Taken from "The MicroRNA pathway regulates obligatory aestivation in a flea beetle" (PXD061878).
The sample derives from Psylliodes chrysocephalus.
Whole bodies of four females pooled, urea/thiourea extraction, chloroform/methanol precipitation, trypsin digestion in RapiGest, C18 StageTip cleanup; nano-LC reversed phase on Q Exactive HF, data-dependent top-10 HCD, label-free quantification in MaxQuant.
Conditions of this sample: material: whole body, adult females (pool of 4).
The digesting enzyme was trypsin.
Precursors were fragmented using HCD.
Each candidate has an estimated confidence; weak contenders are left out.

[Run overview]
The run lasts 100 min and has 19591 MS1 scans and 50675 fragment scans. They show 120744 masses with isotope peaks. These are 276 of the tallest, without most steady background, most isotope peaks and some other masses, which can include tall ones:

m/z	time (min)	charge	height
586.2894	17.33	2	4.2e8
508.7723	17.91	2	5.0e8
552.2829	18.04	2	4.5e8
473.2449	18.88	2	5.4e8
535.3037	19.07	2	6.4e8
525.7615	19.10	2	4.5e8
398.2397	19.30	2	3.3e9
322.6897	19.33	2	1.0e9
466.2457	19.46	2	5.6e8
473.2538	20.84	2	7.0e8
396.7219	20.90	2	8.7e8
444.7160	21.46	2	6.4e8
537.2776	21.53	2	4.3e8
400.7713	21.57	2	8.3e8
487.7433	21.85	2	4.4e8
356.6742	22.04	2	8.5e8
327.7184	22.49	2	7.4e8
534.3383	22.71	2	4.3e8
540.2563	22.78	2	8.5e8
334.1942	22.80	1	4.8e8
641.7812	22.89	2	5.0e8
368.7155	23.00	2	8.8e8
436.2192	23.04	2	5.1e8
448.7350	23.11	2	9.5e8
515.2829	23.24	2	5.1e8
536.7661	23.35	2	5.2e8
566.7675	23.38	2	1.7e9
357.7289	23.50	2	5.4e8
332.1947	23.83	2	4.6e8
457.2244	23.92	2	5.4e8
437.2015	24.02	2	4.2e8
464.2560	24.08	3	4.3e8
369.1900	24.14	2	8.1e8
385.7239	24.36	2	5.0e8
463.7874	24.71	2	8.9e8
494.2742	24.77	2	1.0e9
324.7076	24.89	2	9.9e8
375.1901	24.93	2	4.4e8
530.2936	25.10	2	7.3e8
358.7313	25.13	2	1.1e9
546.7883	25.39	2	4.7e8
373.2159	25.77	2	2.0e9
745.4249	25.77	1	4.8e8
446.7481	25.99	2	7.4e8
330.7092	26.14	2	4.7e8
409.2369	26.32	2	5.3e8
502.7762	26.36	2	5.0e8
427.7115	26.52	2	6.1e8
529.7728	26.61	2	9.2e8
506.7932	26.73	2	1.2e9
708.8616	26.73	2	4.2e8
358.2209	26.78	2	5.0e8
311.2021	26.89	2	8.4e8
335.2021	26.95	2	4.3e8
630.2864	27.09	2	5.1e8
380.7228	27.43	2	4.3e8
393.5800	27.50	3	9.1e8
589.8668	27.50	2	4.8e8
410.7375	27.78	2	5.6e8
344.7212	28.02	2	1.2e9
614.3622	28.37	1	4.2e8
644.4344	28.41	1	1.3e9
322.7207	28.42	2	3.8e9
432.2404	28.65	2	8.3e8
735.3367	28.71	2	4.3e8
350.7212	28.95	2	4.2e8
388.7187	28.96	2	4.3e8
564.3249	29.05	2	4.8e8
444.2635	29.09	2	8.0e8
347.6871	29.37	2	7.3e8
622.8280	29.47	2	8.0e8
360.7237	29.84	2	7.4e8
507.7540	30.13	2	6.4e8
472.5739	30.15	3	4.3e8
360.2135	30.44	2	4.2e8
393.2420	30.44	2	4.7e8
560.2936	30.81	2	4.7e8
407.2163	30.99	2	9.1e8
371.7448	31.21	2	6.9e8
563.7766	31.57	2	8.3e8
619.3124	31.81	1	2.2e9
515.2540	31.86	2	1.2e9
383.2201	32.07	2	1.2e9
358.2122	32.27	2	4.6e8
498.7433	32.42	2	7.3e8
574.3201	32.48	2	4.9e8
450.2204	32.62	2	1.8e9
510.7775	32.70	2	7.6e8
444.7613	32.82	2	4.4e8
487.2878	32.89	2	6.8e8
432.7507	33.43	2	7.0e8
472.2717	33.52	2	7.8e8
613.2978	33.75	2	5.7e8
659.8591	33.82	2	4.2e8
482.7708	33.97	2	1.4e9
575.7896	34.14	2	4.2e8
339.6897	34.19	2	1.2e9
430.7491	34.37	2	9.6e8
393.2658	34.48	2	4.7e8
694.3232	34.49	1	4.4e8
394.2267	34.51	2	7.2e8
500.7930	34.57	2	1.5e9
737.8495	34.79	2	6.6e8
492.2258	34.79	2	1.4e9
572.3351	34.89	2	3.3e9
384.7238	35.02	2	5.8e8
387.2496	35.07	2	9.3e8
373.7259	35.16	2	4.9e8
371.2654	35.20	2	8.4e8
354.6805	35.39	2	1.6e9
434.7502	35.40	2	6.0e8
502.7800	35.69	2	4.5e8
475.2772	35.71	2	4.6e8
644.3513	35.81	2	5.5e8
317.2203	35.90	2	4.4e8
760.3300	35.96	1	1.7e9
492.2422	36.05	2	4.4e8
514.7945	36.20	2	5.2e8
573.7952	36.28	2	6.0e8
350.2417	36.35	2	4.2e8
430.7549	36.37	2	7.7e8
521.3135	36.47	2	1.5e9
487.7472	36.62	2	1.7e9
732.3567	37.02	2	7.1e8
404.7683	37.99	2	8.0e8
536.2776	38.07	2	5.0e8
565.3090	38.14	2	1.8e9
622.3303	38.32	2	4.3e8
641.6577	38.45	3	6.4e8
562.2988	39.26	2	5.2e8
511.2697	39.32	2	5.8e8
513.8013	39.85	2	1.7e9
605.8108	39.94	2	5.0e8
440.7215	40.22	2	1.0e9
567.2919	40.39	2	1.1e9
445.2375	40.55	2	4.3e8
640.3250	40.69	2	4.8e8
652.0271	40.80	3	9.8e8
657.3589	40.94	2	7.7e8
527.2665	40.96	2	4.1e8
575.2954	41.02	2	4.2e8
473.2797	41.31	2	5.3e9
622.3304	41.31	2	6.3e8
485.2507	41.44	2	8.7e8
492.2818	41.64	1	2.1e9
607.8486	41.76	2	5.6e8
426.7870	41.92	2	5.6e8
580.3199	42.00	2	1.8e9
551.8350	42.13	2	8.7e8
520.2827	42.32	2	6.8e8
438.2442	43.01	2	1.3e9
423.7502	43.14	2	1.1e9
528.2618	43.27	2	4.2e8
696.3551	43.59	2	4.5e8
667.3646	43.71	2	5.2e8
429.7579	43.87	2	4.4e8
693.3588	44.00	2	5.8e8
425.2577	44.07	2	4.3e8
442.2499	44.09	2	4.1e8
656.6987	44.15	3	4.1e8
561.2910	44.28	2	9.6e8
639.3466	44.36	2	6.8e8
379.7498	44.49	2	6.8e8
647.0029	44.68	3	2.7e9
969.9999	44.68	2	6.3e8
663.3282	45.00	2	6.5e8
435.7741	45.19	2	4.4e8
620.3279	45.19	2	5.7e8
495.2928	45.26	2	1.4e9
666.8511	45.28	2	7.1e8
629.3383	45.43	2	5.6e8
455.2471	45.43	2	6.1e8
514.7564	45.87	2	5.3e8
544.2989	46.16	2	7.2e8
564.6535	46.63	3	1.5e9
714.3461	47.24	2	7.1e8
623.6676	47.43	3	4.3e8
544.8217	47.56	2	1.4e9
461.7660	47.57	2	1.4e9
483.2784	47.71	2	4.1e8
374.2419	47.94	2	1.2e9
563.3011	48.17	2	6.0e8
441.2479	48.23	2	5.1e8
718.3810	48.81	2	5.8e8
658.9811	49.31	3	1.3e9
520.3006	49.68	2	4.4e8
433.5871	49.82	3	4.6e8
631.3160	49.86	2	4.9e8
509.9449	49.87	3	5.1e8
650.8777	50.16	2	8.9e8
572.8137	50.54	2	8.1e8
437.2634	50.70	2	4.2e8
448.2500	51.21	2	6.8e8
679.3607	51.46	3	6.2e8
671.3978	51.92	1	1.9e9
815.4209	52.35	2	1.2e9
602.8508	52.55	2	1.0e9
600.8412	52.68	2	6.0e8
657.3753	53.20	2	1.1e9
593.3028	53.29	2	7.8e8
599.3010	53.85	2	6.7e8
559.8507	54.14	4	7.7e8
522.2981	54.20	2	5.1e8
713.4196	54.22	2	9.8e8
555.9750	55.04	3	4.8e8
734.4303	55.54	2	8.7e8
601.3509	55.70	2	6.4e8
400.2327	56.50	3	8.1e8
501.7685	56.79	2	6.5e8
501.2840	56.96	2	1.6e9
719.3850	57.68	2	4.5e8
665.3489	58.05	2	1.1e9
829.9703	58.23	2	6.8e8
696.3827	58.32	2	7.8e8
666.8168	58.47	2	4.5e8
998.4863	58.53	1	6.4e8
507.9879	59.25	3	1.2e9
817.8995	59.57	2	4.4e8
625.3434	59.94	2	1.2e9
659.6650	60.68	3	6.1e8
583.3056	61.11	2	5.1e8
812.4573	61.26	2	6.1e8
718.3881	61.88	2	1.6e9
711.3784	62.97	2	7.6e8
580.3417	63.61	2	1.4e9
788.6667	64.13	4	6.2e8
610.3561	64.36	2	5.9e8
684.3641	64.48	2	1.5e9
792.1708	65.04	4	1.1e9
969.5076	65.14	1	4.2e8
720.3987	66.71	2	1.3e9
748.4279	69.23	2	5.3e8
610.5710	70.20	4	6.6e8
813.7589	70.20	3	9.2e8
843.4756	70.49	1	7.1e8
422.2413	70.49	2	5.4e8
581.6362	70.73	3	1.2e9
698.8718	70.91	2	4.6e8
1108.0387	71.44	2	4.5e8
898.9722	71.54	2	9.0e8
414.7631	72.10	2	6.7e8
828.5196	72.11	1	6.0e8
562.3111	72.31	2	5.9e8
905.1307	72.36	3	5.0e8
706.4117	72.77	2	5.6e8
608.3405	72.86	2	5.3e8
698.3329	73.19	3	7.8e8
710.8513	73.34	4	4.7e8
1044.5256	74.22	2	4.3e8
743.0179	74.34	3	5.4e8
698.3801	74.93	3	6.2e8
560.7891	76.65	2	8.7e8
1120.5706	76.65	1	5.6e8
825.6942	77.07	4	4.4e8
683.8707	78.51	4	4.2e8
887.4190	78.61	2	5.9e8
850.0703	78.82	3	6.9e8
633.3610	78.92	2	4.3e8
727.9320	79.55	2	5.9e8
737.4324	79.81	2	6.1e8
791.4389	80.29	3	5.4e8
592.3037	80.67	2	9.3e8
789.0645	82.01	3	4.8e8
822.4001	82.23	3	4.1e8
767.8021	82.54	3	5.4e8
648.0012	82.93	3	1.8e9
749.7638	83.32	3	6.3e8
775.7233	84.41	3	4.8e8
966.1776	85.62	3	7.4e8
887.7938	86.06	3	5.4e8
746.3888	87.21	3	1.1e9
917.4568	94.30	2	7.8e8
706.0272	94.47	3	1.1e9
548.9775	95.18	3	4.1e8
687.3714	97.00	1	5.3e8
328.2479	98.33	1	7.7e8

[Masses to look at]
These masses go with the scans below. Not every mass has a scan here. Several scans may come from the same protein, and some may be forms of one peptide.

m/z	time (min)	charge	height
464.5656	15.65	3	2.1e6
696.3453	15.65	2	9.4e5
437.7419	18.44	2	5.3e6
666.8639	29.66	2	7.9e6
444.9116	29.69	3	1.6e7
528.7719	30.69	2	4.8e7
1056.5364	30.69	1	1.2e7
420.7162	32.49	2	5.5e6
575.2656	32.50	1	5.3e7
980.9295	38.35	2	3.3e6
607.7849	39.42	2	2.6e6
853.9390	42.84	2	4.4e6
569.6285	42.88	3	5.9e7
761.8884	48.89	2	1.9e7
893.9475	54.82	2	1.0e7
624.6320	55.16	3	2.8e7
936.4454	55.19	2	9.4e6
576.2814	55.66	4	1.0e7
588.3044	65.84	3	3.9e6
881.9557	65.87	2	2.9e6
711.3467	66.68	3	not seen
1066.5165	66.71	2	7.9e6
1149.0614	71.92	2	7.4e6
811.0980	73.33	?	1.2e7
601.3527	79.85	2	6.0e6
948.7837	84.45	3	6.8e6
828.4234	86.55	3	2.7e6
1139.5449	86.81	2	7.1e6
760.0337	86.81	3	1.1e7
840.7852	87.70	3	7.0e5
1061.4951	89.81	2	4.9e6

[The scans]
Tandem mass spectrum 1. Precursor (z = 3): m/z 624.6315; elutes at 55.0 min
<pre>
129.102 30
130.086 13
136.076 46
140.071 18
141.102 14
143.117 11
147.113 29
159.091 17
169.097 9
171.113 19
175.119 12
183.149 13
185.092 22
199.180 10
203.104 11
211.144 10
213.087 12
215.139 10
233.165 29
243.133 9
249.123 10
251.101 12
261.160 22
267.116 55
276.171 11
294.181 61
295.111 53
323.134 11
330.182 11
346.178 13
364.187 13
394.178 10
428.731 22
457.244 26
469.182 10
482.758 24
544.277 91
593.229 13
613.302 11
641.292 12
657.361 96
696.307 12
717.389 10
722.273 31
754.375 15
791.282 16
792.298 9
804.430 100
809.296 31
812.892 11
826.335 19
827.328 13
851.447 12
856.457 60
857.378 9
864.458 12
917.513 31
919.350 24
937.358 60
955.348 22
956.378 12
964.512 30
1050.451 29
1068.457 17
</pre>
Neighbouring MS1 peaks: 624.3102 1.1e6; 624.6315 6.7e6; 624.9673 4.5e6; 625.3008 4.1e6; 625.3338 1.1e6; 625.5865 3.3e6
Identified fragments:
y6: 804.430
y5: 657.361
y4: 544.277
y2: 294.181
b8-H2O: 937.358
Imm-Y: 136.076
y7: 917.513
b6-H2O: 722.273
y1-H2O: 129.102
b9-H2O: 1050.451
internal-LF-CO: 233.165
y1: 147.113
y3: 457.244
internal-LF: 261.160
b9: 1068.457
b5-H2O: 593.229
internal-LSY-H2O: 346.178
internal-LSY: 364.187
y1-NH3: 130.086
b2-H2O: 213.087
internal-SY: 251.101
a2: 203.104
y13-NH3²⁺: 812.892
y2-H2O: 276.171
b8-H2O²⁺: 469.182
First choice: ETQDHESQLFLSYFK
ID confidence: very strong
Lower-ranked matches: none
Protein: Gelsolin-like domain-containing protein (PSYICH_LOCUS4368, A0A9P0G7W8)

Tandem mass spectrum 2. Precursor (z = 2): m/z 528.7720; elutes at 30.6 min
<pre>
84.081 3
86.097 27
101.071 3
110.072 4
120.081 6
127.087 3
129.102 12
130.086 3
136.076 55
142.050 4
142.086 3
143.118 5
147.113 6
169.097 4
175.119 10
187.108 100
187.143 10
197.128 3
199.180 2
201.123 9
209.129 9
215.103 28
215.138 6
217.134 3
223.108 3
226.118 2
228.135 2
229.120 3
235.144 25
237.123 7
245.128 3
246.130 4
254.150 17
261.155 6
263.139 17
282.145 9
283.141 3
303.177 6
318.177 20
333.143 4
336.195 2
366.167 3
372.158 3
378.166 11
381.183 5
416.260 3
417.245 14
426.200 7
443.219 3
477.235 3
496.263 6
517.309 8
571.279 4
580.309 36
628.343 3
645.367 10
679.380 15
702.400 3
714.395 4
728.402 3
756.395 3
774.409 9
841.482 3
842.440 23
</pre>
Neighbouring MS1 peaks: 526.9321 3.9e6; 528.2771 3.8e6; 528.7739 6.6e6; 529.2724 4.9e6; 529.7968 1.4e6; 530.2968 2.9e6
Identified fragments:
a2: 187.108
Imm-Y: 136.076
y5: 580.309
b2: 215.103
internal-VY-CO: 235.144
y7: 842.440
y3: 318.177
internal-VY: 263.139
y6: 679.380
y4: 417.245
y1-H2O: 129.102
b3: 378.166
y4²⁺: 209.129
y5-NH3²⁺: 282.145
internal-YVY: 426.200
y1: 147.113
y2: 261.155
Imm-K-NH3: 84.081
y1-NH3: 130.086
b4: 477.235
First choice: DVYVYVGNK
ID confidence: very strong
Lower-ranked matches: none
Protein: Gelsolin-like domain-containing protein (PSYICH_LOCUS4368, A0A9P0G7W8)

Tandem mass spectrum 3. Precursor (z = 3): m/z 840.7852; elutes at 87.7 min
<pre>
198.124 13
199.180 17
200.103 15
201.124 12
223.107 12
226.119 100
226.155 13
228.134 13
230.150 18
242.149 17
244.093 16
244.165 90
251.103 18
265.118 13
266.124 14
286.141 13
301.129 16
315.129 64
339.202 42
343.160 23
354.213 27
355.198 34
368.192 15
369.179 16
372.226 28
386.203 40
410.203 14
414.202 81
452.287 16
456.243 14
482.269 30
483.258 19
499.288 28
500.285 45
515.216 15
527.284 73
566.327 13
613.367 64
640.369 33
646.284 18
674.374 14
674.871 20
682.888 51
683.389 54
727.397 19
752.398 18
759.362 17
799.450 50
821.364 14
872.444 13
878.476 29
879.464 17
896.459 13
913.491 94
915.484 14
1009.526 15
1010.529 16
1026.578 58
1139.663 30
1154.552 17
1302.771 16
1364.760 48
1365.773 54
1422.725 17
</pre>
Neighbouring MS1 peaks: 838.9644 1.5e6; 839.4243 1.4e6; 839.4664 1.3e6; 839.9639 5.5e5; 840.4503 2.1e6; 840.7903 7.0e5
Identified fragments:
internal-PQ: 226.119
y7: 913.491
y2: 244.165
b5: 414.202
b6: 527.284
b4: 315.129
y5: 613.367
y8: 1026.578
y11²⁺+i: 683.389
y11+i: 1365.773
y11²⁺: 682.888
y6: 799.450
y11: 1364.760
y4: 500.285
internal-PQI: 339.202
a5: 386.203
y3-NH3: 355.198
b7: 640.369
y9: 1139.663
a6: 499.288
y3: 372.226
y3-H2O: 354.213
internal-GADV: 343.160
y11-NH3²⁺+i: 674.871
b8: 727.397
y4-NH3: 483.258
internal-SY: 251.103
internal-QI: 242.149
b11: 1154.552
internal-GAD: 244.093
internal-NW: 301.129
internal-PQIL: 452.287
internal-SYYT: 515.216
b3: 200.103
y11-NH3²⁺: 674.374
y2-H2O: 226.155
internal-LN: 228.134
internal-PQILN: 566.327
internal-PQ-CO: 198.124
b9-H2O: 872.444
y14²⁺: 896.459
internal-YT: 265.118
internal-ADV: 286.141
internal-SY-CO: 223.107
internal-IS: 201.124
First choice: AGADVIISYYTPQILNWLQQPK as its M+2 isotope
ID confidence: very strong
Lower-ranked matches: none
Protein: Delta-aminolevulinic acid dehydratase (PSYICH_LOCUS1971, A0A9P0G4Y1)

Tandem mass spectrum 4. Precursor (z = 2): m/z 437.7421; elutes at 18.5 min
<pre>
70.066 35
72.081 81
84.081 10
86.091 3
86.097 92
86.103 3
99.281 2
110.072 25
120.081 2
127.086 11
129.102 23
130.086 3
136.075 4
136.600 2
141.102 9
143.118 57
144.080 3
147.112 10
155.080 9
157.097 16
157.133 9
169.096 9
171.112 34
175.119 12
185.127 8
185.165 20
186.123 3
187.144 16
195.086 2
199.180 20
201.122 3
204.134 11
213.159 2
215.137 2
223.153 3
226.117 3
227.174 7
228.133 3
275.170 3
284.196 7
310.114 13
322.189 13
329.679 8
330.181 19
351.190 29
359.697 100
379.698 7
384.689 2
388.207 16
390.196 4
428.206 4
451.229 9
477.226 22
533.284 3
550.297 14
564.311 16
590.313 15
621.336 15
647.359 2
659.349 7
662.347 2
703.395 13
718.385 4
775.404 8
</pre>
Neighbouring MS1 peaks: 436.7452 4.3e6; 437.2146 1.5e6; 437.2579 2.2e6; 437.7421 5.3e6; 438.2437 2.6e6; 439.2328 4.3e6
Identified fragments:
y7²⁺: 359.697
Imm-V: 72.081
Imm-P: 70.066
a2: 129.102
b2: 157.097
y8²⁺: 388.207
y6: 621.336
y5: 550.297
Imm-K-NH3: 84.081
y1: 147.112
y8: 775.404
y8-NH3²⁺: 379.698
y7: 718.385
y2-NH3: 201.122
y1-NH3: 130.086
y3: 275.170
internal-GPA: 226.117
Imm-F: 120.081
First choice: VGPAFQGAK
ID confidence: very strong
Lower-ranked matches: none
Protein: Gelsolin-like domain-containing protein (PSYICH_LOCUS4368, A0A9P0G7W8)

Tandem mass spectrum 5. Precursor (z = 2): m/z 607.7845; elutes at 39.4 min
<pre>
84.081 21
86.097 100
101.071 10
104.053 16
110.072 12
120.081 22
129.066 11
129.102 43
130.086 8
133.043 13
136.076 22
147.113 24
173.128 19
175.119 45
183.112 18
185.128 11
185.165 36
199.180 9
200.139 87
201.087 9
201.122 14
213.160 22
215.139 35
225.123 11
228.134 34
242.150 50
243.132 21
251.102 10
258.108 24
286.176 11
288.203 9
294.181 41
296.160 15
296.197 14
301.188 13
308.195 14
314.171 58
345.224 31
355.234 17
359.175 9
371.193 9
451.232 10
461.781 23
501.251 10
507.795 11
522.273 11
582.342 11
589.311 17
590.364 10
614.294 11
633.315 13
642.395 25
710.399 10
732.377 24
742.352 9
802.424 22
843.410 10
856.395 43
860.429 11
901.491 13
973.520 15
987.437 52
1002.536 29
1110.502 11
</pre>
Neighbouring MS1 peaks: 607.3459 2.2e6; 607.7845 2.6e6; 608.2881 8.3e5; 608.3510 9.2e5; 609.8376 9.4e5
Identified fragments:
Imm-L/I: 86.097
a2: 200.139
y7: 987.437
y1: 175.119
y6: 856.395
b2: 228.134
Imm-Y: 136.076
Imm-F: 120.081
Imm-M: 104.053
y4: 614.294
Imm-Q: 101.071
y3: 451.232
y5: 742.352
b3: 359.175
First choice: NLMNQYFER
ID confidence: very strong
Lower-ranked matches: none
Protein: Eukaryotic translation initiation factor 4 gamma 2 (PSYICH_LOCUS7076, A0A9P0CQ84)

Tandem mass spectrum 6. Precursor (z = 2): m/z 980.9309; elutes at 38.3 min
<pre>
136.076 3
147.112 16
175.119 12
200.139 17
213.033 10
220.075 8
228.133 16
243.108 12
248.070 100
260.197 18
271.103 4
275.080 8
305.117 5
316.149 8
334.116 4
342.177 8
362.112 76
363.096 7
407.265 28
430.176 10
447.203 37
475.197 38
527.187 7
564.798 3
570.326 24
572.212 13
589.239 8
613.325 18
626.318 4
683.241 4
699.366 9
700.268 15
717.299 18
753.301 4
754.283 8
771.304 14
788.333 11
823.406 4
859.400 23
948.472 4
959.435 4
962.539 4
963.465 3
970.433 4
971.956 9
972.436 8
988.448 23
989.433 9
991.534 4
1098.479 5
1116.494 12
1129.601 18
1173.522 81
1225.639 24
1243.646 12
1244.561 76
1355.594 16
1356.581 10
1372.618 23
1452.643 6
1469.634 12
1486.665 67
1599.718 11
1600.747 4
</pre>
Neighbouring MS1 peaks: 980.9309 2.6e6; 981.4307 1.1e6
Identified fragments:
b2: 248.070
y9: 1173.522
y10: 1244.561
b3: 362.112
y12: 1486.665
b4: 475.197
a4: 447.203
y3: 407.265
y4: 570.326
y6: 859.400
y11: 1372.618
y7: 988.448
y2: 260.197
b6: 717.299
internal-NI-CO: 200.139
y11-NH3: 1355.594
y1: 147.112
internal-NI: 228.133
b6-NH3: 700.268
b7-NH3: 771.304
b5-NH3: 572.212
y12-NH3: 1469.634
internal-NQ: 243.108
y8: 1116.494
b7: 788.333
y5: 699.366
internal-NIN: 342.177
internal-C(cam)N: 275.080
a2: 220.075
b5: 589.239
y7-H2O: 970.433
a3: 334.116
Imm-Y: 136.076
First choice: SC(cam)NINQAGQEC(cam)EYFLK
ID confidence: very strong
Lower-ranked matches: none
Protein: Uncharacterized protein (PSYICH_LOCUS5298, A0A9P0CR63)

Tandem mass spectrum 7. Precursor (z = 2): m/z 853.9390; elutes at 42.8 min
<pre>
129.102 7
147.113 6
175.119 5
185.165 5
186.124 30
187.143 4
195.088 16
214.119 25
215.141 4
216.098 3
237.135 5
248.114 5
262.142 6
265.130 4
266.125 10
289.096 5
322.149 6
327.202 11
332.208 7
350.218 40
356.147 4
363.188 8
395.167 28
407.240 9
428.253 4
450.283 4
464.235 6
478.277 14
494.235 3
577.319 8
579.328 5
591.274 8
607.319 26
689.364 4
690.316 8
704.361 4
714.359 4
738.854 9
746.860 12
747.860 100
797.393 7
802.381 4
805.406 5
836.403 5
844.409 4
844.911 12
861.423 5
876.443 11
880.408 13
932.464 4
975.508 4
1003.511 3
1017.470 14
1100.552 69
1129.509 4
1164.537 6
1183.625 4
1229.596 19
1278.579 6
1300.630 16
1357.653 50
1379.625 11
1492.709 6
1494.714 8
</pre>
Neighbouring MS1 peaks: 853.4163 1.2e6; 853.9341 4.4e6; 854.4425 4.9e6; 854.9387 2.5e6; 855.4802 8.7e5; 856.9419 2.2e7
Identified fragments:
y13²⁺: 747.860
y9: 1100.552
y12: 1357.653
b3: 350.218
internal-HGAE: 395.167
b6: 607.319
y10: 1229.596
y11: 1300.630
internal-HG: 195.088
b5: 478.277
internal-HGA: 266.125
y13-H2O²⁺: 738.854
b4: 407.240
y13: 1494.714
y14²⁺: 797.393
b3-H2O: 332.208
y6: 861.423
a2: 185.165
internal-VH: 237.135
a6: 579.328
y1: 175.119
b10-H2O: 975.508
y7: 932.464
a5: 450.283
y5: 714.359
First choice: IVHGAEPAAFTQYFR
ID confidence: very strong
Lower-ranked matches: none
Protein: Gelsolin-like domain-containing protein (PSYICH_LOCUS4368, A0A9P0G7W8)
Probable second peptide in the scan: TLSKPVTTPEEIC(cam)QVATISANGDK/3 at m/z 853.77, with y1 147.113, b2 215.141, y2 262.142, y6 591.274, y7 704.361, y8 805.406, y9 876.443, b11 1183.625

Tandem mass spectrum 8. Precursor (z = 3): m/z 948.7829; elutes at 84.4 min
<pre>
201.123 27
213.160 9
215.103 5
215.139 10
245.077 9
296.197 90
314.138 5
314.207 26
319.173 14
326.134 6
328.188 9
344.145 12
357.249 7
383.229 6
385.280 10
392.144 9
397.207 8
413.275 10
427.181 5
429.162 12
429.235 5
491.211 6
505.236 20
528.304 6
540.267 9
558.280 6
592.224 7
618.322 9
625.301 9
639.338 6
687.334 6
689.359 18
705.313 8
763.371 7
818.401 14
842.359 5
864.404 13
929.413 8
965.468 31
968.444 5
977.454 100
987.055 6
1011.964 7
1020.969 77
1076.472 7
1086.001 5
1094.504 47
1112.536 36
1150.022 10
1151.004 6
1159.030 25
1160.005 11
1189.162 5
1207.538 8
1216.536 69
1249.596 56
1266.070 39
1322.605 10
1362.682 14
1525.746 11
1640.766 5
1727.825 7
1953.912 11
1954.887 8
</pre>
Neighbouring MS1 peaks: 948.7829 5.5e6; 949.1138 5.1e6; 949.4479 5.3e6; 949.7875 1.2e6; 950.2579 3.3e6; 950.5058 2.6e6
Identified fragments:
y17²⁺: 977.454
b3-H2O: 296.197
y18²⁺: 1020.969
y21²⁺: 1216.536
y11: 1249.596
y19²⁺: 1094.504
y22²⁺: 1266.070
y10: 1112.536
y9: 965.468
b2: 201.123
b3: 314.207
y20²⁺: 1159.030
y5: 505.236
y7: 689.359
y12: 1362.682
y8: 818.401
y3: 319.173
y15²⁺: 864.404
internal-PESD: 429.162
internal-VDE: 344.145
y17: 1953.912
y13: 1525.746
a4: 385.280
y23²⁺: 1322.605
b4: 413.275
internal-TI: 215.139
y20-H2O²⁺: 1150.022
internal-DE: 245.077
internal-IVD: 328.188
internal-IV: 213.160
y6: 618.322
y11²⁺: 625.301
internal-DEF: 392.144
y21-H2O²⁺: 1207.538
internal-PESDYI: 705.313
y13²⁺: 763.371
y18-H2O²⁺: 1011.964
internal-PESDY: 592.224
b6-H2O: 639.338
internal-VDE-H2O: 326.134
b5: 528.304
internal-VDEF: 491.211
internal-TIVD: 429.235
internal-VD: 215.103
y19-NH3²⁺: 1086.001
y14: 1640.766
y17-H2O²⁺: 968.444
First choice: VTIVDEFSPESDYIHFFEALGEGSR
ID confidence: very strong
Lower-ranked matches: none
Protein: Gelsolin-like domain-containing protein (PSYICH_LOCUS4368, A0A9P0G7W8)

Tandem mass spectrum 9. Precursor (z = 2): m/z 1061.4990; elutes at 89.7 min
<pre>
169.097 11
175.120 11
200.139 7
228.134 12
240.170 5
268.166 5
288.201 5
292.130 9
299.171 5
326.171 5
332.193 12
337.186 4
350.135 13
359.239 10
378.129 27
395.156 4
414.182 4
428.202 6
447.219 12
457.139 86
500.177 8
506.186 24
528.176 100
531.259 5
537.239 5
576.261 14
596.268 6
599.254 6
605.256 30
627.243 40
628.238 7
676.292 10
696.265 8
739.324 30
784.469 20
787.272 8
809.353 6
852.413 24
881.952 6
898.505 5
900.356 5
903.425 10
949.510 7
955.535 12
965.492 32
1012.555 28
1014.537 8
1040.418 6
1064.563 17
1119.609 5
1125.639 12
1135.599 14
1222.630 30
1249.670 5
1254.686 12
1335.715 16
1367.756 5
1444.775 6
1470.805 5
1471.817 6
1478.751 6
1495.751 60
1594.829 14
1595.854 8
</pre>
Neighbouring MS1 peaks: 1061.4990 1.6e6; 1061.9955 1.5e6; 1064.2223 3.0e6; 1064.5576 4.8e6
Identified fragments:
b5: 528.176
b4: 457.139
y14: 1495.751
b6: 627.243
y9: 965.492
y7: 739.324
y12: 1222.630
y8: 852.413
y10: 1064.563
y13: 1335.715
y15: 1594.829
y6: 576.261
y11: 1135.599
y5: 447.219
y4: 332.193
internal-PA: 169.097
b7: 787.272
a5: 500.177
y2-H2O: 200.139
y17²⁺: 881.952
b10-H2O: 1040.418
internal-PAV: 268.166
b8: 900.356
First choice: C(pyrocam)TDPAVC(cam)LSAVLLYEDGGAK
ID confidence: moderate
Lower-ranked matches: none
Protein: Uncharacterized protein (PSYICH_LOCUS5298, A0A9P0CR63), if the peptide is right

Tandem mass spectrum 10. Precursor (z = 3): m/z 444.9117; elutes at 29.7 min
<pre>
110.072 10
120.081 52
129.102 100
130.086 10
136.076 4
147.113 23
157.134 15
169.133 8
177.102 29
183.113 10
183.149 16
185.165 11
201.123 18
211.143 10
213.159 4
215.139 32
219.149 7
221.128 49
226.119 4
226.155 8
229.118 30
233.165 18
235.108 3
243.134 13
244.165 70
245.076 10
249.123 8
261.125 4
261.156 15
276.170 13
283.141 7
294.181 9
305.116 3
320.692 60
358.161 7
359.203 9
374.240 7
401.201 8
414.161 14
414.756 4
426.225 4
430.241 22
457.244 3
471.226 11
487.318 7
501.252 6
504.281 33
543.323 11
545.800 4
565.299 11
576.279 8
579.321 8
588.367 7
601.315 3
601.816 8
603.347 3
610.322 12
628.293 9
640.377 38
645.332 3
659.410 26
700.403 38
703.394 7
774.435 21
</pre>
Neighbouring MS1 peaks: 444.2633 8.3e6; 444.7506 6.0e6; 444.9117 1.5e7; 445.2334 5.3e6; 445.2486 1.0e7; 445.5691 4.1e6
Identified fragments:
y1-H2O: 129.102
y2: 244.165
Imm-F: 120.081
y6: 700.403
y4: 504.281
a2: 215.139
y1: 147.113
b2: 243.134
y10²⁺: 610.322
y1-NH3: 130.086
internal-PVP: 294.181
y2-H2O: 226.155
b3: 358.161
Imm-Y: 136.076
y7²⁺: 414.756
y9²⁺: 545.800
y10-H2O²⁺: 601.315
internal-PVPY: 457.244
y5: 603.347
First choice: IEDFKPVPYPK
ID confidence: very strong
Lower-ranked matches: none
Protein: Gelsolin-like domain-containing protein (PSYICH_LOCUS4368, A0A9P0G7W8)

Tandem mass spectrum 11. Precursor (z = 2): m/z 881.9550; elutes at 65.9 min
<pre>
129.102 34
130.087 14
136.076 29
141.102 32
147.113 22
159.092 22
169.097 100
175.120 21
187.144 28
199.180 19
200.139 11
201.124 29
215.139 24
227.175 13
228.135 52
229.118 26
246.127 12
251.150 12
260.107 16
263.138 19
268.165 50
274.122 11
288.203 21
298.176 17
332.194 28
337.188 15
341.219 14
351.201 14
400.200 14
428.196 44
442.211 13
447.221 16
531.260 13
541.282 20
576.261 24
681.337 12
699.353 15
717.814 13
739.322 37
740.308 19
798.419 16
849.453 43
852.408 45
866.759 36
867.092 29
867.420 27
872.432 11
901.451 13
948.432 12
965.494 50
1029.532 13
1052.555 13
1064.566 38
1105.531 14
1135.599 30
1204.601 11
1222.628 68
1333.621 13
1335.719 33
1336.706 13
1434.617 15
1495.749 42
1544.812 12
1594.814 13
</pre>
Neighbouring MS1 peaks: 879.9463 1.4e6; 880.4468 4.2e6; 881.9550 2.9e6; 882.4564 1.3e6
Identified fragments:
b2: 169.097
y12: 1222.628
y9: 965.494
b3: 268.165
y8: 852.408
b4: 428.196
y14: 1495.749
y10: 1064.566
y7: 739.322
y1-H2O: 129.102
y13: 1335.719
a2: 141.102
y11: 1135.599
Imm-Y: 136.076
y2-NH3: 201.124
y4: 332.194
y6: 576.261
y1: 147.113
b5: 541.282
internal-LL-CO: 199.180
b8: 798.419
y5: 447.221
internal-VC(cam): 260.107
b7: 699.353
a4: 400.200
y1-NH3: 130.087
internal-LL: 227.175
y15: 1594.814
internal-C(cam)L-CO: 246.127
b7-H2O: 681.337
y2-H2O: 200.139
internal-C(cam)L: 274.122
First choice: PAVC(cam)LSAVLLYEDGGAK
ID confidence: very strong
Lower-ranked matches: none
Protein: Uncharacterized protein (PSYICH_LOCUS5298, A0A9P0CR63)

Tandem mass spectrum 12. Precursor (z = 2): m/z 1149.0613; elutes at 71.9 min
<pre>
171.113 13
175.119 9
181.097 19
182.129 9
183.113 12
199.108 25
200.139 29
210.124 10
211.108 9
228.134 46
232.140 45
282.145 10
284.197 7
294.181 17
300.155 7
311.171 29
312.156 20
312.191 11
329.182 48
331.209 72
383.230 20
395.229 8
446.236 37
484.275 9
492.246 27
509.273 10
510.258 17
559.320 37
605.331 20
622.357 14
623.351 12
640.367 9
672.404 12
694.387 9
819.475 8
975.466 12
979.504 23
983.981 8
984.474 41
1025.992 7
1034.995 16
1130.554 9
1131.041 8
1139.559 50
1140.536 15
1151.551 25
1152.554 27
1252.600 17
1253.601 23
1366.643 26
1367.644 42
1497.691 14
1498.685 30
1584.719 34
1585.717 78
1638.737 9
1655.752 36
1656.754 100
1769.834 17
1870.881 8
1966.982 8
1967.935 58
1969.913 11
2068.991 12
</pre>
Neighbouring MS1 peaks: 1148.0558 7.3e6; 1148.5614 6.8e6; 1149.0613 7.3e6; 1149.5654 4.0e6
Identified fragments:
y15: 1656.754
y14: 1585.717
y3: 331.209
y18: 1967.935
precursor-H2O²⁺: 1139.559
b3: 329.182
b2: 228.134
y2: 232.140
y12: 1367.644
y18²⁺: 984.474
y5: 559.320
y4: 446.236
y13: 1498.685
b3-H2O: 311.171
a2: 200.139
y10+i: 1152.554
internal-TP: 199.108
y10: 1151.551
y11+i: 1253.601
y8: 979.504
internal-PTIA: 383.230
b3-NH3: 312.156
internal-TP-H2O: 181.097
internal-PTI-H2O: 294.181
b5-NH3: 510.258
y16: 1769.834
y11: 1252.600
y19²⁺: 1034.995
b6-H2O: 622.357
internal-TP-CO: 171.113
y18-H2O²⁺: 975.466
y19: 2068.991
y6: 672.404
internal-PTI: 312.191
internal-TPT-H2O: 282.145
b2-H2O: 210.124
b5-H2O: 509.273
b6: 640.367
b7-NH3: 694.387
y15-H2O: 1638.737
b2-NH3: 211.108
y1: 175.119
y17: 1870.881
y7: 819.475
y19-H2O²⁺: 1025.992
internal-TPT: 300.155
First choice: QVTPTIASMN(deam)TGDC(cam)FILDVGR as its M+1 isotope
ID confidence: moderate
Lower-ranked matches: QVTPTIASMNTGDC(cam)FILDVGR as its M+2 isotope [very weak]
Either deamidation, or the instrument picked a heavier isotope.
Protein: Gelsolin-like domain-containing protein (PSYICH_LOCUS4368, A0A9P0G7W8)

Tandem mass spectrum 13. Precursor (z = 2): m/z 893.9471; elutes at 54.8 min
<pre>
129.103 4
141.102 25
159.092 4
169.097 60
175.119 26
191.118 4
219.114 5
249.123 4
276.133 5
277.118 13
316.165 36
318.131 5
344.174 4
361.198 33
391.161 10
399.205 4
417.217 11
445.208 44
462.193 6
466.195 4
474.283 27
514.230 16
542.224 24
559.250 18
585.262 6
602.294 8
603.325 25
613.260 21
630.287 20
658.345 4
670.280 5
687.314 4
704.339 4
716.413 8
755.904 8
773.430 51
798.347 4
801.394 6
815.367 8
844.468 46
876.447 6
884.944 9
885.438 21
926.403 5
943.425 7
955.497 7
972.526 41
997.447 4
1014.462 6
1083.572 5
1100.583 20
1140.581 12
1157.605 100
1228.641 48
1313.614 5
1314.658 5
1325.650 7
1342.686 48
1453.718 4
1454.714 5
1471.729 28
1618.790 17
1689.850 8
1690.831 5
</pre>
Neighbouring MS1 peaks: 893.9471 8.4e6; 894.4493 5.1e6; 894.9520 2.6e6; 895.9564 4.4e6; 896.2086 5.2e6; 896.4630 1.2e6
Identified fragments:
y10: 1157.605
b2: 169.097
y6: 773.430
y12: 1342.686
y11: 1228.641
y7: 844.468
b4: 445.208
y8: 972.526
b3: 316.165
y2: 361.198
y13: 1471.729
y3: 474.283
y1: 175.119
a2: 141.102
y4: 603.325
b5-NH3: 542.224
b6-NH3: 613.260
precursor-NH3²⁺: 885.438
y9: 1100.583
b6: 630.287
b5: 559.250
y14: 1618.790
internal-FE: 277.118
y10-NH3: 1140.581
internal-FEN: 391.161
precursor-H2O²⁺: 884.944
b8: 815.367
y5: 716.413
a6: 602.294
y8-NH3: 955.497
y12-NH3: 1325.650
b9: 943.425
y14-NH3²⁺: 801.394
b10: 1014.462
y13-NH3: 1454.714
b7-NH3: 670.280
b9-NH3: 926.403
internal-AF: 219.114
b13: 1313.614
internal-FE-CO: 249.123
y2-NH3: 344.174
b8-NH3: 798.347
internal-AF-CO: 191.118
b7: 687.314
Imm-W: 159.092
y13-H2O: 1453.718
First choice: PAFENAGQQAGLEIWR
ID confidence: very strong
Lower-ranked matches: none
Protein: Gelsolin-like domain-containing protein (PSYICH_LOCUS4368, A0A9P0G7W8)

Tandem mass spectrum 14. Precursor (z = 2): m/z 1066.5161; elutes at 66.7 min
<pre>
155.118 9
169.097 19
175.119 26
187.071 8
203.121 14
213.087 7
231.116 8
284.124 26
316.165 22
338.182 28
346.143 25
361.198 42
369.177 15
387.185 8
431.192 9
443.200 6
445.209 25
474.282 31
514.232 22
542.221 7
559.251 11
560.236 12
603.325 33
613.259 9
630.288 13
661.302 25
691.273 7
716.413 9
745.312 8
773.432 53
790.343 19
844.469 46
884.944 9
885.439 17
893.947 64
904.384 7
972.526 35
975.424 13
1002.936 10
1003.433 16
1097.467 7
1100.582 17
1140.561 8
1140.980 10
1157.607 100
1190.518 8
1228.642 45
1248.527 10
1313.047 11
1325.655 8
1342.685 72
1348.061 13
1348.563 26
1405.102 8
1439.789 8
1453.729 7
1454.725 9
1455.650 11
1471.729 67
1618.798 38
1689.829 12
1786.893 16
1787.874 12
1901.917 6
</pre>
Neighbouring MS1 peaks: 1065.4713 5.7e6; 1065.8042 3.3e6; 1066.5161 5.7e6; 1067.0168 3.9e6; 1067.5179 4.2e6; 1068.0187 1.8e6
Relative to scan 13, this peptide measures about 345.14 Da heavier. Recurring here: scan 13's y7, y8, y9, y10, y11, y12, y13 and y14. Shifted by that mass: that scan's b2 to 514.232 (b5 here), b3 to 661.302 (b6 here), b4 to 790.343 (b7 here), b5 to 904.384 (b8 here), b6 to 975.424 (b9 here).
Identified fragments:
y10: 1157.607
y12: 1342.685
y13: 1471.729
y16²⁺: 893.947
y6: 773.432
y7: 844.469
y11: 1228.642
y2: 361.198
y14: 1618.798
y8: 972.526
y4: 603.325
y3: 474.282
y1: 175.119
internal-DPA: 284.124
b6: 661.302
internal-PAFE: 445.209
b3: 346.143
b5: 514.232
internal-PAF: 316.165
internal-PA: 169.097
b7: 790.343
y16-NH3²⁺: 885.439
y9: 1100.582
y16: 1786.893
a2: 203.121
b9: 975.424
internal-PAFENA: 630.288
y15: 1689.829
internal-PAFEN: 559.251
y13-H2O+i: 1454.725
internal-DPAF: 431.192
y5: 716.413
y16-H2O²⁺: 884.944
y12-NH3: 1325.655
b2: 231.116
y13-H2O: 1453.729
b8: 904.384
internal-DP: 213.087
y17: 1901.917
b4: 443.200
First choice: VMDPAFENAGQQAGLEIWR
ID confidence: very strong
Lower-ranked matches: none
Protein: Gelsolin-like domain-containing protein (PSYICH_LOCUS4368, A0A9P0G7W8)

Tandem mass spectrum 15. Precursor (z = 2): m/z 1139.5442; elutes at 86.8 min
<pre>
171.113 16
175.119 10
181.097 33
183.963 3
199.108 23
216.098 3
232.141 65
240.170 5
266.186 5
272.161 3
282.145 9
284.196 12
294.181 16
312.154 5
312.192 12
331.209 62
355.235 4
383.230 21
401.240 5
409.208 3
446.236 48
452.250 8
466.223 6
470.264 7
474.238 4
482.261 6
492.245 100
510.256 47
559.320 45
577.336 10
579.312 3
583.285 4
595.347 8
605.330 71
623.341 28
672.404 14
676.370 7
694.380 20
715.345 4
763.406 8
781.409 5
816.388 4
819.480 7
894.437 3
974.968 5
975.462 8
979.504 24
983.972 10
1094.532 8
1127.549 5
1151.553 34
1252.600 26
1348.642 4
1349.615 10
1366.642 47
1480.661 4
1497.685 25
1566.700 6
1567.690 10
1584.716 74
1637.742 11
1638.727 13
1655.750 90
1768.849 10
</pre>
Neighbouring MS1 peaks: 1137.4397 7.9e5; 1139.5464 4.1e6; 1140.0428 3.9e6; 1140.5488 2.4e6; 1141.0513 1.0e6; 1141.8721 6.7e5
Identified fragments:
b5-H2O: 492.245
y15: 1655.750
y14: 1584.716
b6-H2O: 605.330
y2: 232.141
y3: 331.209
y4: 446.236
y12: 1366.642
b5: 510.256
y5: 559.320
y10: 1151.553
internal-TP-H2O: 181.097
b6: 623.341
y11: 1252.600
y13: 1497.685
y8: 979.504
internal-TP: 199.108
internal-PTIA: 383.230
b7: 694.380
internal-TP-CO: 171.113
internal-PTI-H2O: 294.181
y6: 672.404
y15-NH3: 1638.727
internal-PTI: 312.192
y15-H2O: 1637.742
y18²⁺: 983.972
y16: 1768.849
y14-NH3: 1567.690
y12-NH3: 1349.615
y1: 175.119
b8-H2O: 763.406
y18-NH3²⁺: 975.462
y9: 1094.532
a6: 595.347
b7-H2O: 676.370
y7: 819.480
internal-PTIAS: 470.264
y14-H2O: 1566.700
a5: 482.261
b8: 781.409
b3: 312.154
b11: 1127.549
y18-H2O²⁺: 974.968
y12-H2O: 1348.642
y13-NH3: 1480.661
internal-IAS: 272.161
b4: 409.208
internal-NT: 216.098
b9-H2O: 894.437
First choice: (pyro)-QVTPTIASMNTGDC(cam)FILDVGR
ID confidence: very strong
Lower-ranked matches: none
Protein: Gelsolin-like domain-containing protein (PSYICH_LOCUS4368, A0A9P0G7W8)

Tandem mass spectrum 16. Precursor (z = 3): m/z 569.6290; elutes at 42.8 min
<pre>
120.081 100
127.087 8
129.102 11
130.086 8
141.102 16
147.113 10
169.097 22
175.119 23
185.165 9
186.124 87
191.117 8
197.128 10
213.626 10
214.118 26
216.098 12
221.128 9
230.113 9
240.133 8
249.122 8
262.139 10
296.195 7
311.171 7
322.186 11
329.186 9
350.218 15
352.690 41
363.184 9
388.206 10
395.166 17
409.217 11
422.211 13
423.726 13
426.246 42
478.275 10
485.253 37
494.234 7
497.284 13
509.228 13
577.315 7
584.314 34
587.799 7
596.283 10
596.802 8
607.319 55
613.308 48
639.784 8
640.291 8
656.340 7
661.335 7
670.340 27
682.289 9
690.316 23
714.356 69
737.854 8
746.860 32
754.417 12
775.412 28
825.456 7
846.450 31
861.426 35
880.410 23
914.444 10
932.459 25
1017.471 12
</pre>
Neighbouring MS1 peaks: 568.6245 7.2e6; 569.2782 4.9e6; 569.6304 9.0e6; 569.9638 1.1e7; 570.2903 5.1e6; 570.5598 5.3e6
The same neutral mass as scan 7, at another charge and at about the same time. Recurring here: that scan's b3, b5, b6, y1, y5, y6 and y7.
Identified fragments:
Imm-F: 120.081
y5: 714.356
b6: 607.319
y4: 613.308
b7²⁺: 352.690
y3: 485.253
y6: 861.426
b9: 846.450
b8: 775.412
y7: 932.459
y1: 175.119
internal-PA: 169.097
internal-HGAE: 395.166
internal-PA-CO: 141.102
b3: 350.218
y6-H2O²⁺: 422.211
b9²⁺: 423.726
y2: 322.186
b8²⁺: 388.206
y7-H2O: 914.444
y4-NH3: 596.283
b5: 478.275
internal-FT-CO: 221.128
a2: 185.165
internal-TQ: 230.113
internal-FT: 249.122
internal-PAA: 240.133
First choice: IVHGAEPAAFTQYFR
ID confidence: very strong
Lower-ranked matches: none
Protein: Gelsolin-like domain-containing protein (PSYICH_LOCUS4368, A0A9P0G7W8)
Probable second peptide in the scan: HNSGTNAKPVVSFIAGLSAPPGR/4 at m/z 570.06, with y4 426.246, y5 497.284, y6 584.314, b7 682.289, y8 754.417, y9 825.456

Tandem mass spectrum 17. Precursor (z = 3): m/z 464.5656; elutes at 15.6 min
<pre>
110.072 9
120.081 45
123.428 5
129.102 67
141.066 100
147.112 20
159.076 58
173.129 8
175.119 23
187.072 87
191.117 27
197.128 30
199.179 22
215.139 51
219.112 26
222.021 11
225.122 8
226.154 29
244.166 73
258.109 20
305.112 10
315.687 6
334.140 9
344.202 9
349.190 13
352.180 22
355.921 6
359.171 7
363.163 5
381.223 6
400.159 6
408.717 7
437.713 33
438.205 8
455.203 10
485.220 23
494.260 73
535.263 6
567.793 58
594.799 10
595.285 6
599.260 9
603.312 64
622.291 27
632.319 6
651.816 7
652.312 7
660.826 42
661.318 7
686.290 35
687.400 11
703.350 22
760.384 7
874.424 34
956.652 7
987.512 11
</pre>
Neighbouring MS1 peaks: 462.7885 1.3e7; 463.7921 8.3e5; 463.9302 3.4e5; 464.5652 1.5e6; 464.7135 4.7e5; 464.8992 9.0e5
Identified fragments:
b2: 187.072
y2: 244.166
y8²⁺: 494.260
y1-H2O: 129.102
y10²⁺: 603.312
y9²⁺: 567.793
a2: 159.076
Imm-F: 120.081
y11²⁺: 660.826
y7: 874.424
y7²⁺: 437.713
y2-H2O: 226.154
y3²⁺: 191.117
internal-AF: 219.112
b3: 258.109
y1: 147.112
y8: 987.512
y10-NH3²⁺: 594.799
internal-DAF: 334.140
Imm-H: 110.072
y11-NH3²⁺: 652.312
y11-H2O²⁺: 651.816
y6: 760.384
y5: 632.319
y3: 381.223
First choice: ADAFLNQHNHPK
ID confidence: very strong
Lower-ranked matches: none
Protein: Gelsolin-like domain-containing protein (PSYICH_LOCUS4368, A0A9P0G7W8)

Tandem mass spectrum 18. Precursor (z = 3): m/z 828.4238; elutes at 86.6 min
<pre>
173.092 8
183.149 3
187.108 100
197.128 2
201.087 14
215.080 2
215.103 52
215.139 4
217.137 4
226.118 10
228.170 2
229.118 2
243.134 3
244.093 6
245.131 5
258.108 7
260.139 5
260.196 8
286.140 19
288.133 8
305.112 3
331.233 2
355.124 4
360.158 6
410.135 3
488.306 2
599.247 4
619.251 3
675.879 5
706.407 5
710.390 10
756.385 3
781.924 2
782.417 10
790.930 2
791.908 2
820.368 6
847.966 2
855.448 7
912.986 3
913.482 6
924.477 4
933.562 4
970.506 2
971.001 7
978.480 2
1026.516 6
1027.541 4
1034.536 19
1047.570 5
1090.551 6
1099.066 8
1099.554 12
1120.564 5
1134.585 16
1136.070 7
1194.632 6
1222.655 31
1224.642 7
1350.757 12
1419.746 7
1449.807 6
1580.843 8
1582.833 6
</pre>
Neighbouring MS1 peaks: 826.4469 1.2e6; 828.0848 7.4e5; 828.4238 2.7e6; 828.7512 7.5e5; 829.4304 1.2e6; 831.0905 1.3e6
Identified fragments:
a2: 187.108
b2: 215.103
y10: 1222.655
y18²⁺: 1034.536
b3: 286.140
y20²⁺: 1134.585
internal-AE: 201.087
y11: 1350.757
y6: 782.417
y19²⁺: 1099.066
internal-AE-CO: 173.092
y2: 260.196
y13: 1580.843
y16²⁺+i: 971.001
internal-AEG: 258.108
y12: 1449.807
y8: 1026.516
internal-GAD: 244.093
internal-DML: 360.158
y15²⁺+i: 913.482
y19-NH3²⁺: 1090.551
y11²⁺: 675.879
internal-ML: 245.131
internal-ML-CO: 217.137
internal-YMD: 410.135
y15²⁺: 912.986
y16²⁺: 970.506
y13-H2O²⁺: 781.924
y4: 488.306
internal-PV: 197.128
y13²⁺: 790.930
internal-DI: 229.118
internal-VK: 228.170
First choice: DVAEGADMLMVKPVMIYMDILK as its M+1 isotope
ID confidence: very strong
Lower-ranked matches: none
Protein: Delta-aminolevulinic acid dehydratase (PSYICH_LOCUS1971, A0A9P0G4Y1)

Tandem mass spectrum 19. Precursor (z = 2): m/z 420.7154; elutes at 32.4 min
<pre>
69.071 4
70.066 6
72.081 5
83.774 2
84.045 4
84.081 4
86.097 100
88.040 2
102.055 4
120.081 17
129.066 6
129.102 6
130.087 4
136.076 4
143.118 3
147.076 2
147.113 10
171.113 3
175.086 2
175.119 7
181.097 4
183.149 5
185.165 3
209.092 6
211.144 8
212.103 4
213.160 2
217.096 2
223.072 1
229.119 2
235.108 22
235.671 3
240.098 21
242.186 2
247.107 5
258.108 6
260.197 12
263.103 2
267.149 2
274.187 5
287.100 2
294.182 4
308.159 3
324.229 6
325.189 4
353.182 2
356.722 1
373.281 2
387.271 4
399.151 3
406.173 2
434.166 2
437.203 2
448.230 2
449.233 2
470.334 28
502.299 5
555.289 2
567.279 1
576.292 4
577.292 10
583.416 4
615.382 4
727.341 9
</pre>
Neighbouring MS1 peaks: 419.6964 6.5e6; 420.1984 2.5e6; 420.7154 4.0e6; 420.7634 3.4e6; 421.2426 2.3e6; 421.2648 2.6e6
Identified fragments:
Imm-L/I: 86.097
Imm-F: 120.081
y1: 147.113
y6: 727.341
y1-H2O: 129.102
y2: 294.182
Imm-K-NH3: 84.081
y1-NH3: 130.087
a2: 143.118
b2: 171.113
y4: 555.289
internal-GDNF: 434.166
internal-GDN: 287.100
Imm-D: 88.040
First choice: IGDNFFK
ID confidence: very strong
Lower-ranked matches: none
Protein: Adapter molecule Crk (PSYICH_LOCUS4475, A0A9P0CMD5)

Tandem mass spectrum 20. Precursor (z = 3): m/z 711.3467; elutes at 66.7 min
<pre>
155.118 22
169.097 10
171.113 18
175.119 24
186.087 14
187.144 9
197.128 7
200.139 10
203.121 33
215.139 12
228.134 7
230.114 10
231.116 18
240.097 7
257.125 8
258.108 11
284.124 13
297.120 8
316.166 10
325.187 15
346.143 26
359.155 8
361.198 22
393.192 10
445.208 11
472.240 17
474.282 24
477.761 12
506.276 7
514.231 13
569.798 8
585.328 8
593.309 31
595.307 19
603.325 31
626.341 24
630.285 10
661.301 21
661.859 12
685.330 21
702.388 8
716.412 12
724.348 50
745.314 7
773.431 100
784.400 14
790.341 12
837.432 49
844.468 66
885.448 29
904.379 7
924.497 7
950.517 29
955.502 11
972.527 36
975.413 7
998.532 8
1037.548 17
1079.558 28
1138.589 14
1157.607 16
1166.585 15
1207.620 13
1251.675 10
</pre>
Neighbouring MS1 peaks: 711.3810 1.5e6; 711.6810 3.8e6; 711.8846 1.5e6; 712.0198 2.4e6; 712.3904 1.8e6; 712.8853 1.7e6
Same neutral mass as scan 14, in a different charge state and at about the same time. The peaks in common include that scan's y2, y3, y4, y5, y6, y7, y8 and y10.
Identified fragments:
y6: 773.431
y7: 844.468
y8: 972.527
a2: 203.121
y4: 603.325
b3: 346.143
y3: 474.282
y1: 175.119
y2: 361.198
b6: 661.301
internal-GL: 171.113
b2: 231.116
y10: 1157.607
internal-NA: 186.087
b5: 514.231
internal-DPA: 284.124
b7: 790.341
y5: 716.412
y8-H2O²⁺: 477.761
y8-NH3: 955.502
internal-PAFE: 445.208
internal-PAF: 316.166
internal-PAFENA: 630.285
internal-PA: 169.097
internal-QQ: 257.125
b8: 904.379
First choice: VMDPAFENAGQQAGLEIWR
ID confidence: very strong
Lower-ranked matches: none
Protein: Gelsolin-like domain-containing protein (PSYICH_LOCUS4368, A0A9P0G7W8)
Probable second peptide in the scan: LTQELLMSLSMR/2 at m/z 711.38, with b2 215.139, y3 393.192, b4 472.240, y4 506.276, b5 585.328, y5 593.309, y6 724.348, y7 837.432, y8 950.517, y9 1079.558, y10 1207.620

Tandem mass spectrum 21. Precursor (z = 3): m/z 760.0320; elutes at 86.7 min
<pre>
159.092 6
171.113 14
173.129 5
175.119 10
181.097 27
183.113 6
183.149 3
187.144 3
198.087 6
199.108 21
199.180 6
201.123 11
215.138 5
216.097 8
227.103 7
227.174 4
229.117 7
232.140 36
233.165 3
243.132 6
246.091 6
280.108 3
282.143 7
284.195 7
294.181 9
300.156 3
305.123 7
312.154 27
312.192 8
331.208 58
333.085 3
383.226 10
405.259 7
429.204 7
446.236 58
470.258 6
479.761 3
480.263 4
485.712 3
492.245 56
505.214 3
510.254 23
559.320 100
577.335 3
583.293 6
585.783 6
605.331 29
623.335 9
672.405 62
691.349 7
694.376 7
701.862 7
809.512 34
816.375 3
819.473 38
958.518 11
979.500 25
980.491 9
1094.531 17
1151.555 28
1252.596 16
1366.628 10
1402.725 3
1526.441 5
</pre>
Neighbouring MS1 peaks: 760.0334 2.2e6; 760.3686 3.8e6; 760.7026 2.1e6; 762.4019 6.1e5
The same neutral mass as scan 15, in a different charge state and at about the same time. Shared peaks include scan 15's y5, y6, y7, y8, y9, y10, y11 and y12.
Identified fragments:
y5: 559.320
y6: 672.405
y4: 446.236
y3: 331.208
b5-H2O: 492.245
y7: 819.473
y2: 232.140
b6-H2O: 605.331
y10: 1151.555
b3: 312.154
internal-TP-H2O: 181.097
y8: 979.500
b5: 510.254
internal-TP: 199.108
y9: 1094.531
y11: 1252.596
internal-TP-CO: 171.113
internal-VT: 201.123
y1: 175.119
internal-PTIA: 383.226
y12: 1366.628
internal-PTI-H2O: 294.181
b6: 623.335
internal-NT: 216.097
internal-PTI: 312.192
b7: 694.376
internal-LD: 229.117
internal-TPT-H2O: 282.143
y4-NH3: 429.204
a2: 183.113
internal-MN: 246.091
internal-IL-CO: 199.180
internal-PTIAS: 470.258
internal-NT-H2O: 198.087
internal-TI: 215.138
internal-VT-CO: 173.129
internal-IL: 227.174
internal-GDC(cam): 333.085
internal-TI-CO: 187.144
internal-TPT: 300.156
First choice: (pyro)-QVTPTIASMNTGDC(cam)FILDVGR
ID confidence: very strong
Lower-ranked matches: none
Protein: Gelsolin-like domain-containing protein (PSYICH_LOCUS4368, A0A9P0G7W8)

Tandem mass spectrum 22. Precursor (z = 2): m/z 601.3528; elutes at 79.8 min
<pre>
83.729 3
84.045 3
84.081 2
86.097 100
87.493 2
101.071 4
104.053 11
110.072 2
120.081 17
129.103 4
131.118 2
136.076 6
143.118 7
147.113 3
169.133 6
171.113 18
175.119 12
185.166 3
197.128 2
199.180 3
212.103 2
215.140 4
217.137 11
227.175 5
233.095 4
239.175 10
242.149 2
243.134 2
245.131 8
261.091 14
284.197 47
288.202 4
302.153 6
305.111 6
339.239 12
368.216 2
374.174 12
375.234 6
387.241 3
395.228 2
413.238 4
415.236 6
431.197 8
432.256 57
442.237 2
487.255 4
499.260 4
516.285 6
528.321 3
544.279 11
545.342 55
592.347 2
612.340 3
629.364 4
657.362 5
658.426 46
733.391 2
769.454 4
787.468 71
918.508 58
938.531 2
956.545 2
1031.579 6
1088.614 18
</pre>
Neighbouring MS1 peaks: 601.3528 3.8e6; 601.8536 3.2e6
Identified fragments:
Imm-L/I: 86.097
y7: 787.468
y8: 918.508
y4: 432.256
y5: 545.342
b3: 284.197
y6: 658.426
b2: 171.113
y10: 1088.614
internal-ME: 261.091
y1: 175.119
internal-LME: 374.174
Imm-M: 104.053
internal-LM-CO: 217.137
b5: 544.279
internal-GLME: 431.197
internal-LM: 245.131
a2: 143.118
internal-GLM: 302.153
a5: 516.285
y3: 375.234
b4: 415.236
b6: 657.362
internal-IL: 227.175
internal-EILG: 413.238
internal-LMEI: 487.255
y7-H2O: 769.454
internal-ME-CO: 233.095
internal-EI-CO: 215.140
a6: 629.364
y2: 288.202
a4: 387.241
internal-IL-CO: 199.180
Imm-E-H2O: 84.045
internal-EI: 243.134
precursor-H2O²⁺: 592.347
First choice: LGLMEILGSLR
ID confidence: very strong
Lower-ranked matches: none
Protein: Delta-aminolevulinic acid dehydratase (PSYICH_LOCUS1971, A0A9P0G4Y1)

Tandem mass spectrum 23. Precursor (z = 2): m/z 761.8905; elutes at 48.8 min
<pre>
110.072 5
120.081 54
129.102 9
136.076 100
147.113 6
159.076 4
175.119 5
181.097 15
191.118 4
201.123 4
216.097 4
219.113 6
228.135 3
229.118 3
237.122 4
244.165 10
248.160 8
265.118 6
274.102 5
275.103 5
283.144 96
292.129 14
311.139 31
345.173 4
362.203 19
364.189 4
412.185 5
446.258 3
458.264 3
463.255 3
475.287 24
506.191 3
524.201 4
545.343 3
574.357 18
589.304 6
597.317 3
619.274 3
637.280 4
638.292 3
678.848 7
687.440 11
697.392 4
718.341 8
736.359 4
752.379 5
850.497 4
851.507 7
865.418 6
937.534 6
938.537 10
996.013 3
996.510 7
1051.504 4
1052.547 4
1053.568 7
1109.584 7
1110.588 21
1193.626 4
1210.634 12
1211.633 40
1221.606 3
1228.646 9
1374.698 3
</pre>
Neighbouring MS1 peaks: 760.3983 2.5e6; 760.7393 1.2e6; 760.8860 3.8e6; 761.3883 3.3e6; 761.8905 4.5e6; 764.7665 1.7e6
Identified fragments:
Imm-Y: 136.076
a2: 283.144
Imm-F: 120.081
y11+i: 1211.633
b2: 311.139
y4: 475.287
y10+i: 1110.588
y3: 362.203
y5: 574.357
y11: 1210.634
y6: 687.440
y8+i: 938.537
y1-H2O: 129.102
y2: 248.160
y7+i: 851.507
y10: 1109.584
y8: 937.534
y1: 147.113
internal-YT: 265.118
b3: 412.185
internal-TGD: 274.102
y3-NH3: 345.173
internal-TG: 159.076
y7: 850.497
internal-NT: 216.097
internal-YT-CO: 237.122
internal-SYI: 364.189
internal-SYIV: 463.255
internal-LN: 228.135
y4-NH3: 458.264
First choice: FYTGDSYIVLNTK as its M+2 isotope
ID confidence: very strong
Lower-ranked matches: none
Protein: Gelsolin-like domain-containing protein (PSYICH_LOCUS4368, A0A9P0G7W8)

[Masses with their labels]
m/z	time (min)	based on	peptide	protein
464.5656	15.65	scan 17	ADAFLNQHNHPK	Gelsolin-like domain-containing protein (A0A9P0G7W8)
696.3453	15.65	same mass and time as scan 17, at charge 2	ADAFLNQHNHPK	Gelsolin-like domain-containing protein (A0A9P0G7W8)
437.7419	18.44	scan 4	VGPAFQGAK	Gelsolin-like domain-containing protein (A0A9P0G7W8)
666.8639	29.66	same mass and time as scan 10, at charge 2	IEDFKPVPYPK	Gelsolin-like domain-containing protein (A0A9P0G7W8)
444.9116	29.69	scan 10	IEDFKPVPYPK	Gelsolin-like domain-containing protein (A0A9P0G7W8)
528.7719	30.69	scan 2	DVYVYVGNK	Gelsolin-like domain-containing protein (A0A9P0G7W8)
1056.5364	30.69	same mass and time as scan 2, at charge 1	DVYVYVGNK	Gelsolin-like domain-containing protein (A0A9P0G7W8)
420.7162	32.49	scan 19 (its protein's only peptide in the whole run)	IGDNFFK	Adapter molecule Crk (A0A9P0CMD5) (rests on one peptide)
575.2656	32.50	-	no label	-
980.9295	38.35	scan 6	SC(cam)NINQAGQEC(cam)EYFLK	Uncharacterized protein (A0A9P0CR63)
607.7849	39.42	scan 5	NLMNQYFER	Eukaryotic translation initiation factor 4 gamma 2 (A0A9P0CQ84)
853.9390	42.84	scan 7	IVHGAEPAAFTQYFR	Gelsolin-like domain-containing protein (A0A9P0G7W8)
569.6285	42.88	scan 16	IVHGAEPAAFTQYFR	Gelsolin-like domain-containing protein (A0A9P0G7W8)
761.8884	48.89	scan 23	FYTGDSYIVLNTK as its M+2 isotope	Gelsolin-like domain-containing protein (A0A9P0G7W8)
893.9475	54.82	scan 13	PAFENAGQQAGLEIWR	Gelsolin-like domain-containing protein (A0A9P0G7W8)
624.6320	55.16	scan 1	ETQDHESQLFLSYFK	Gelsolin-like domain-containing protein (A0A9P0G7W8)
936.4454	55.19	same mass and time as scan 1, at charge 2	ETQDHESQLFLSYFK	Gelsolin-like domain-containing protein (A0A9P0G7W8)
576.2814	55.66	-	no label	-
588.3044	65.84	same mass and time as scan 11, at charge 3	PAVC(cam)LSAVLLYEDGGAK	Uncharacterized protein (A0A9P0CR63)
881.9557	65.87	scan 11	PAVC(cam)LSAVLLYEDGGAK	Uncharacterized protein (A0A9P0CR63)
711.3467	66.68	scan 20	VMDPAFENAGQQAGLEIWR	Gelsolin-like domain-containing protein (A0A9P0G7W8)
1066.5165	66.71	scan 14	VMDPAFENAGQQAGLEIWR	Gelsolin-like domain-containing protein (A0A9P0G7W8)
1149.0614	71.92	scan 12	QVTPTIASMN(deam)TGDC(cam)FILDVGR as its M+1 isotope (uncertain)	Gelsolin-like domain-containing protein (A0A9P0G7W8)
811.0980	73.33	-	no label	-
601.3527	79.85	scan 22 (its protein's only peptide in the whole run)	LGLMEILGSLR	Delta-aminolevulinic acid dehydratase (A0A9P0G4Y1) (rests on one peptide)
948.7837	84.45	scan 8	VTIVDEFSPESDYIHFFEALGEGSR	Gelsolin-like domain-containing protein (A0A9P0G7W8)
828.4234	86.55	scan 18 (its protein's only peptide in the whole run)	DVAEGADMLMVKPVMIYMDILK as its M+1 isotope	Delta-aminolevulinic acid dehydratase (A0A9P0G4Y1) (rests on one peptide)
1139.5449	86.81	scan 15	(pyro)-QVTPTIASMNTGDC(cam)FILDVGR	Gelsolin-like domain-containing protein (A0A9P0G7W8)
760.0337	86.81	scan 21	(pyro)-QVTPTIASMNTGDC(cam)FILDVGR	Gelsolin-like domain-containing protein (A0A9P0G7W8)
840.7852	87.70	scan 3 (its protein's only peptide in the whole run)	AGADVIISYYTPQILNWLQQPK as its M+2 isotope	Delta-aminolevulinic acid dehydratase (A0A9P0G4Y1) (rests on one peptide)
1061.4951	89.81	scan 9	C(pyrocam)TDPAVC(cam)LSAVLLYEDGGAK (uncertain)	Uncharacterized protein (A0A9P0CR63), if the peptide is right

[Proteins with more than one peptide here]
- Scans 1, 2, 4, 7, 8, 10, 12, 13, 14, 15, 16, 17, 20, 21 and 23: 11 peptides of Gelsolin-like domain-containing protein (PSYICH_LOCUS4368, A0A9P0G7W8). These scans cover residues 43-51, 60-89, 95-107, 154-168, 208-237, 264-288, 373-384 and 391-405 of its 539 residues.
- Scans 3, 18 and 22: 3 peptides of Delta-aminolevulinic acid dehydratase (PSYICH_LOCUS1971, A0A9P0G4Y1). These scans cover residues 249-270, 306-316 and 318-339 of its 342 residues.
- Scans 6 and 11: 2 peptides of Uncharacterized protein (PSYICH_LOCUS5298, A0A9P0CR63). These scans cover residues 55-71 and 78-93 of its 146 residues. Scan 9 may belong here too.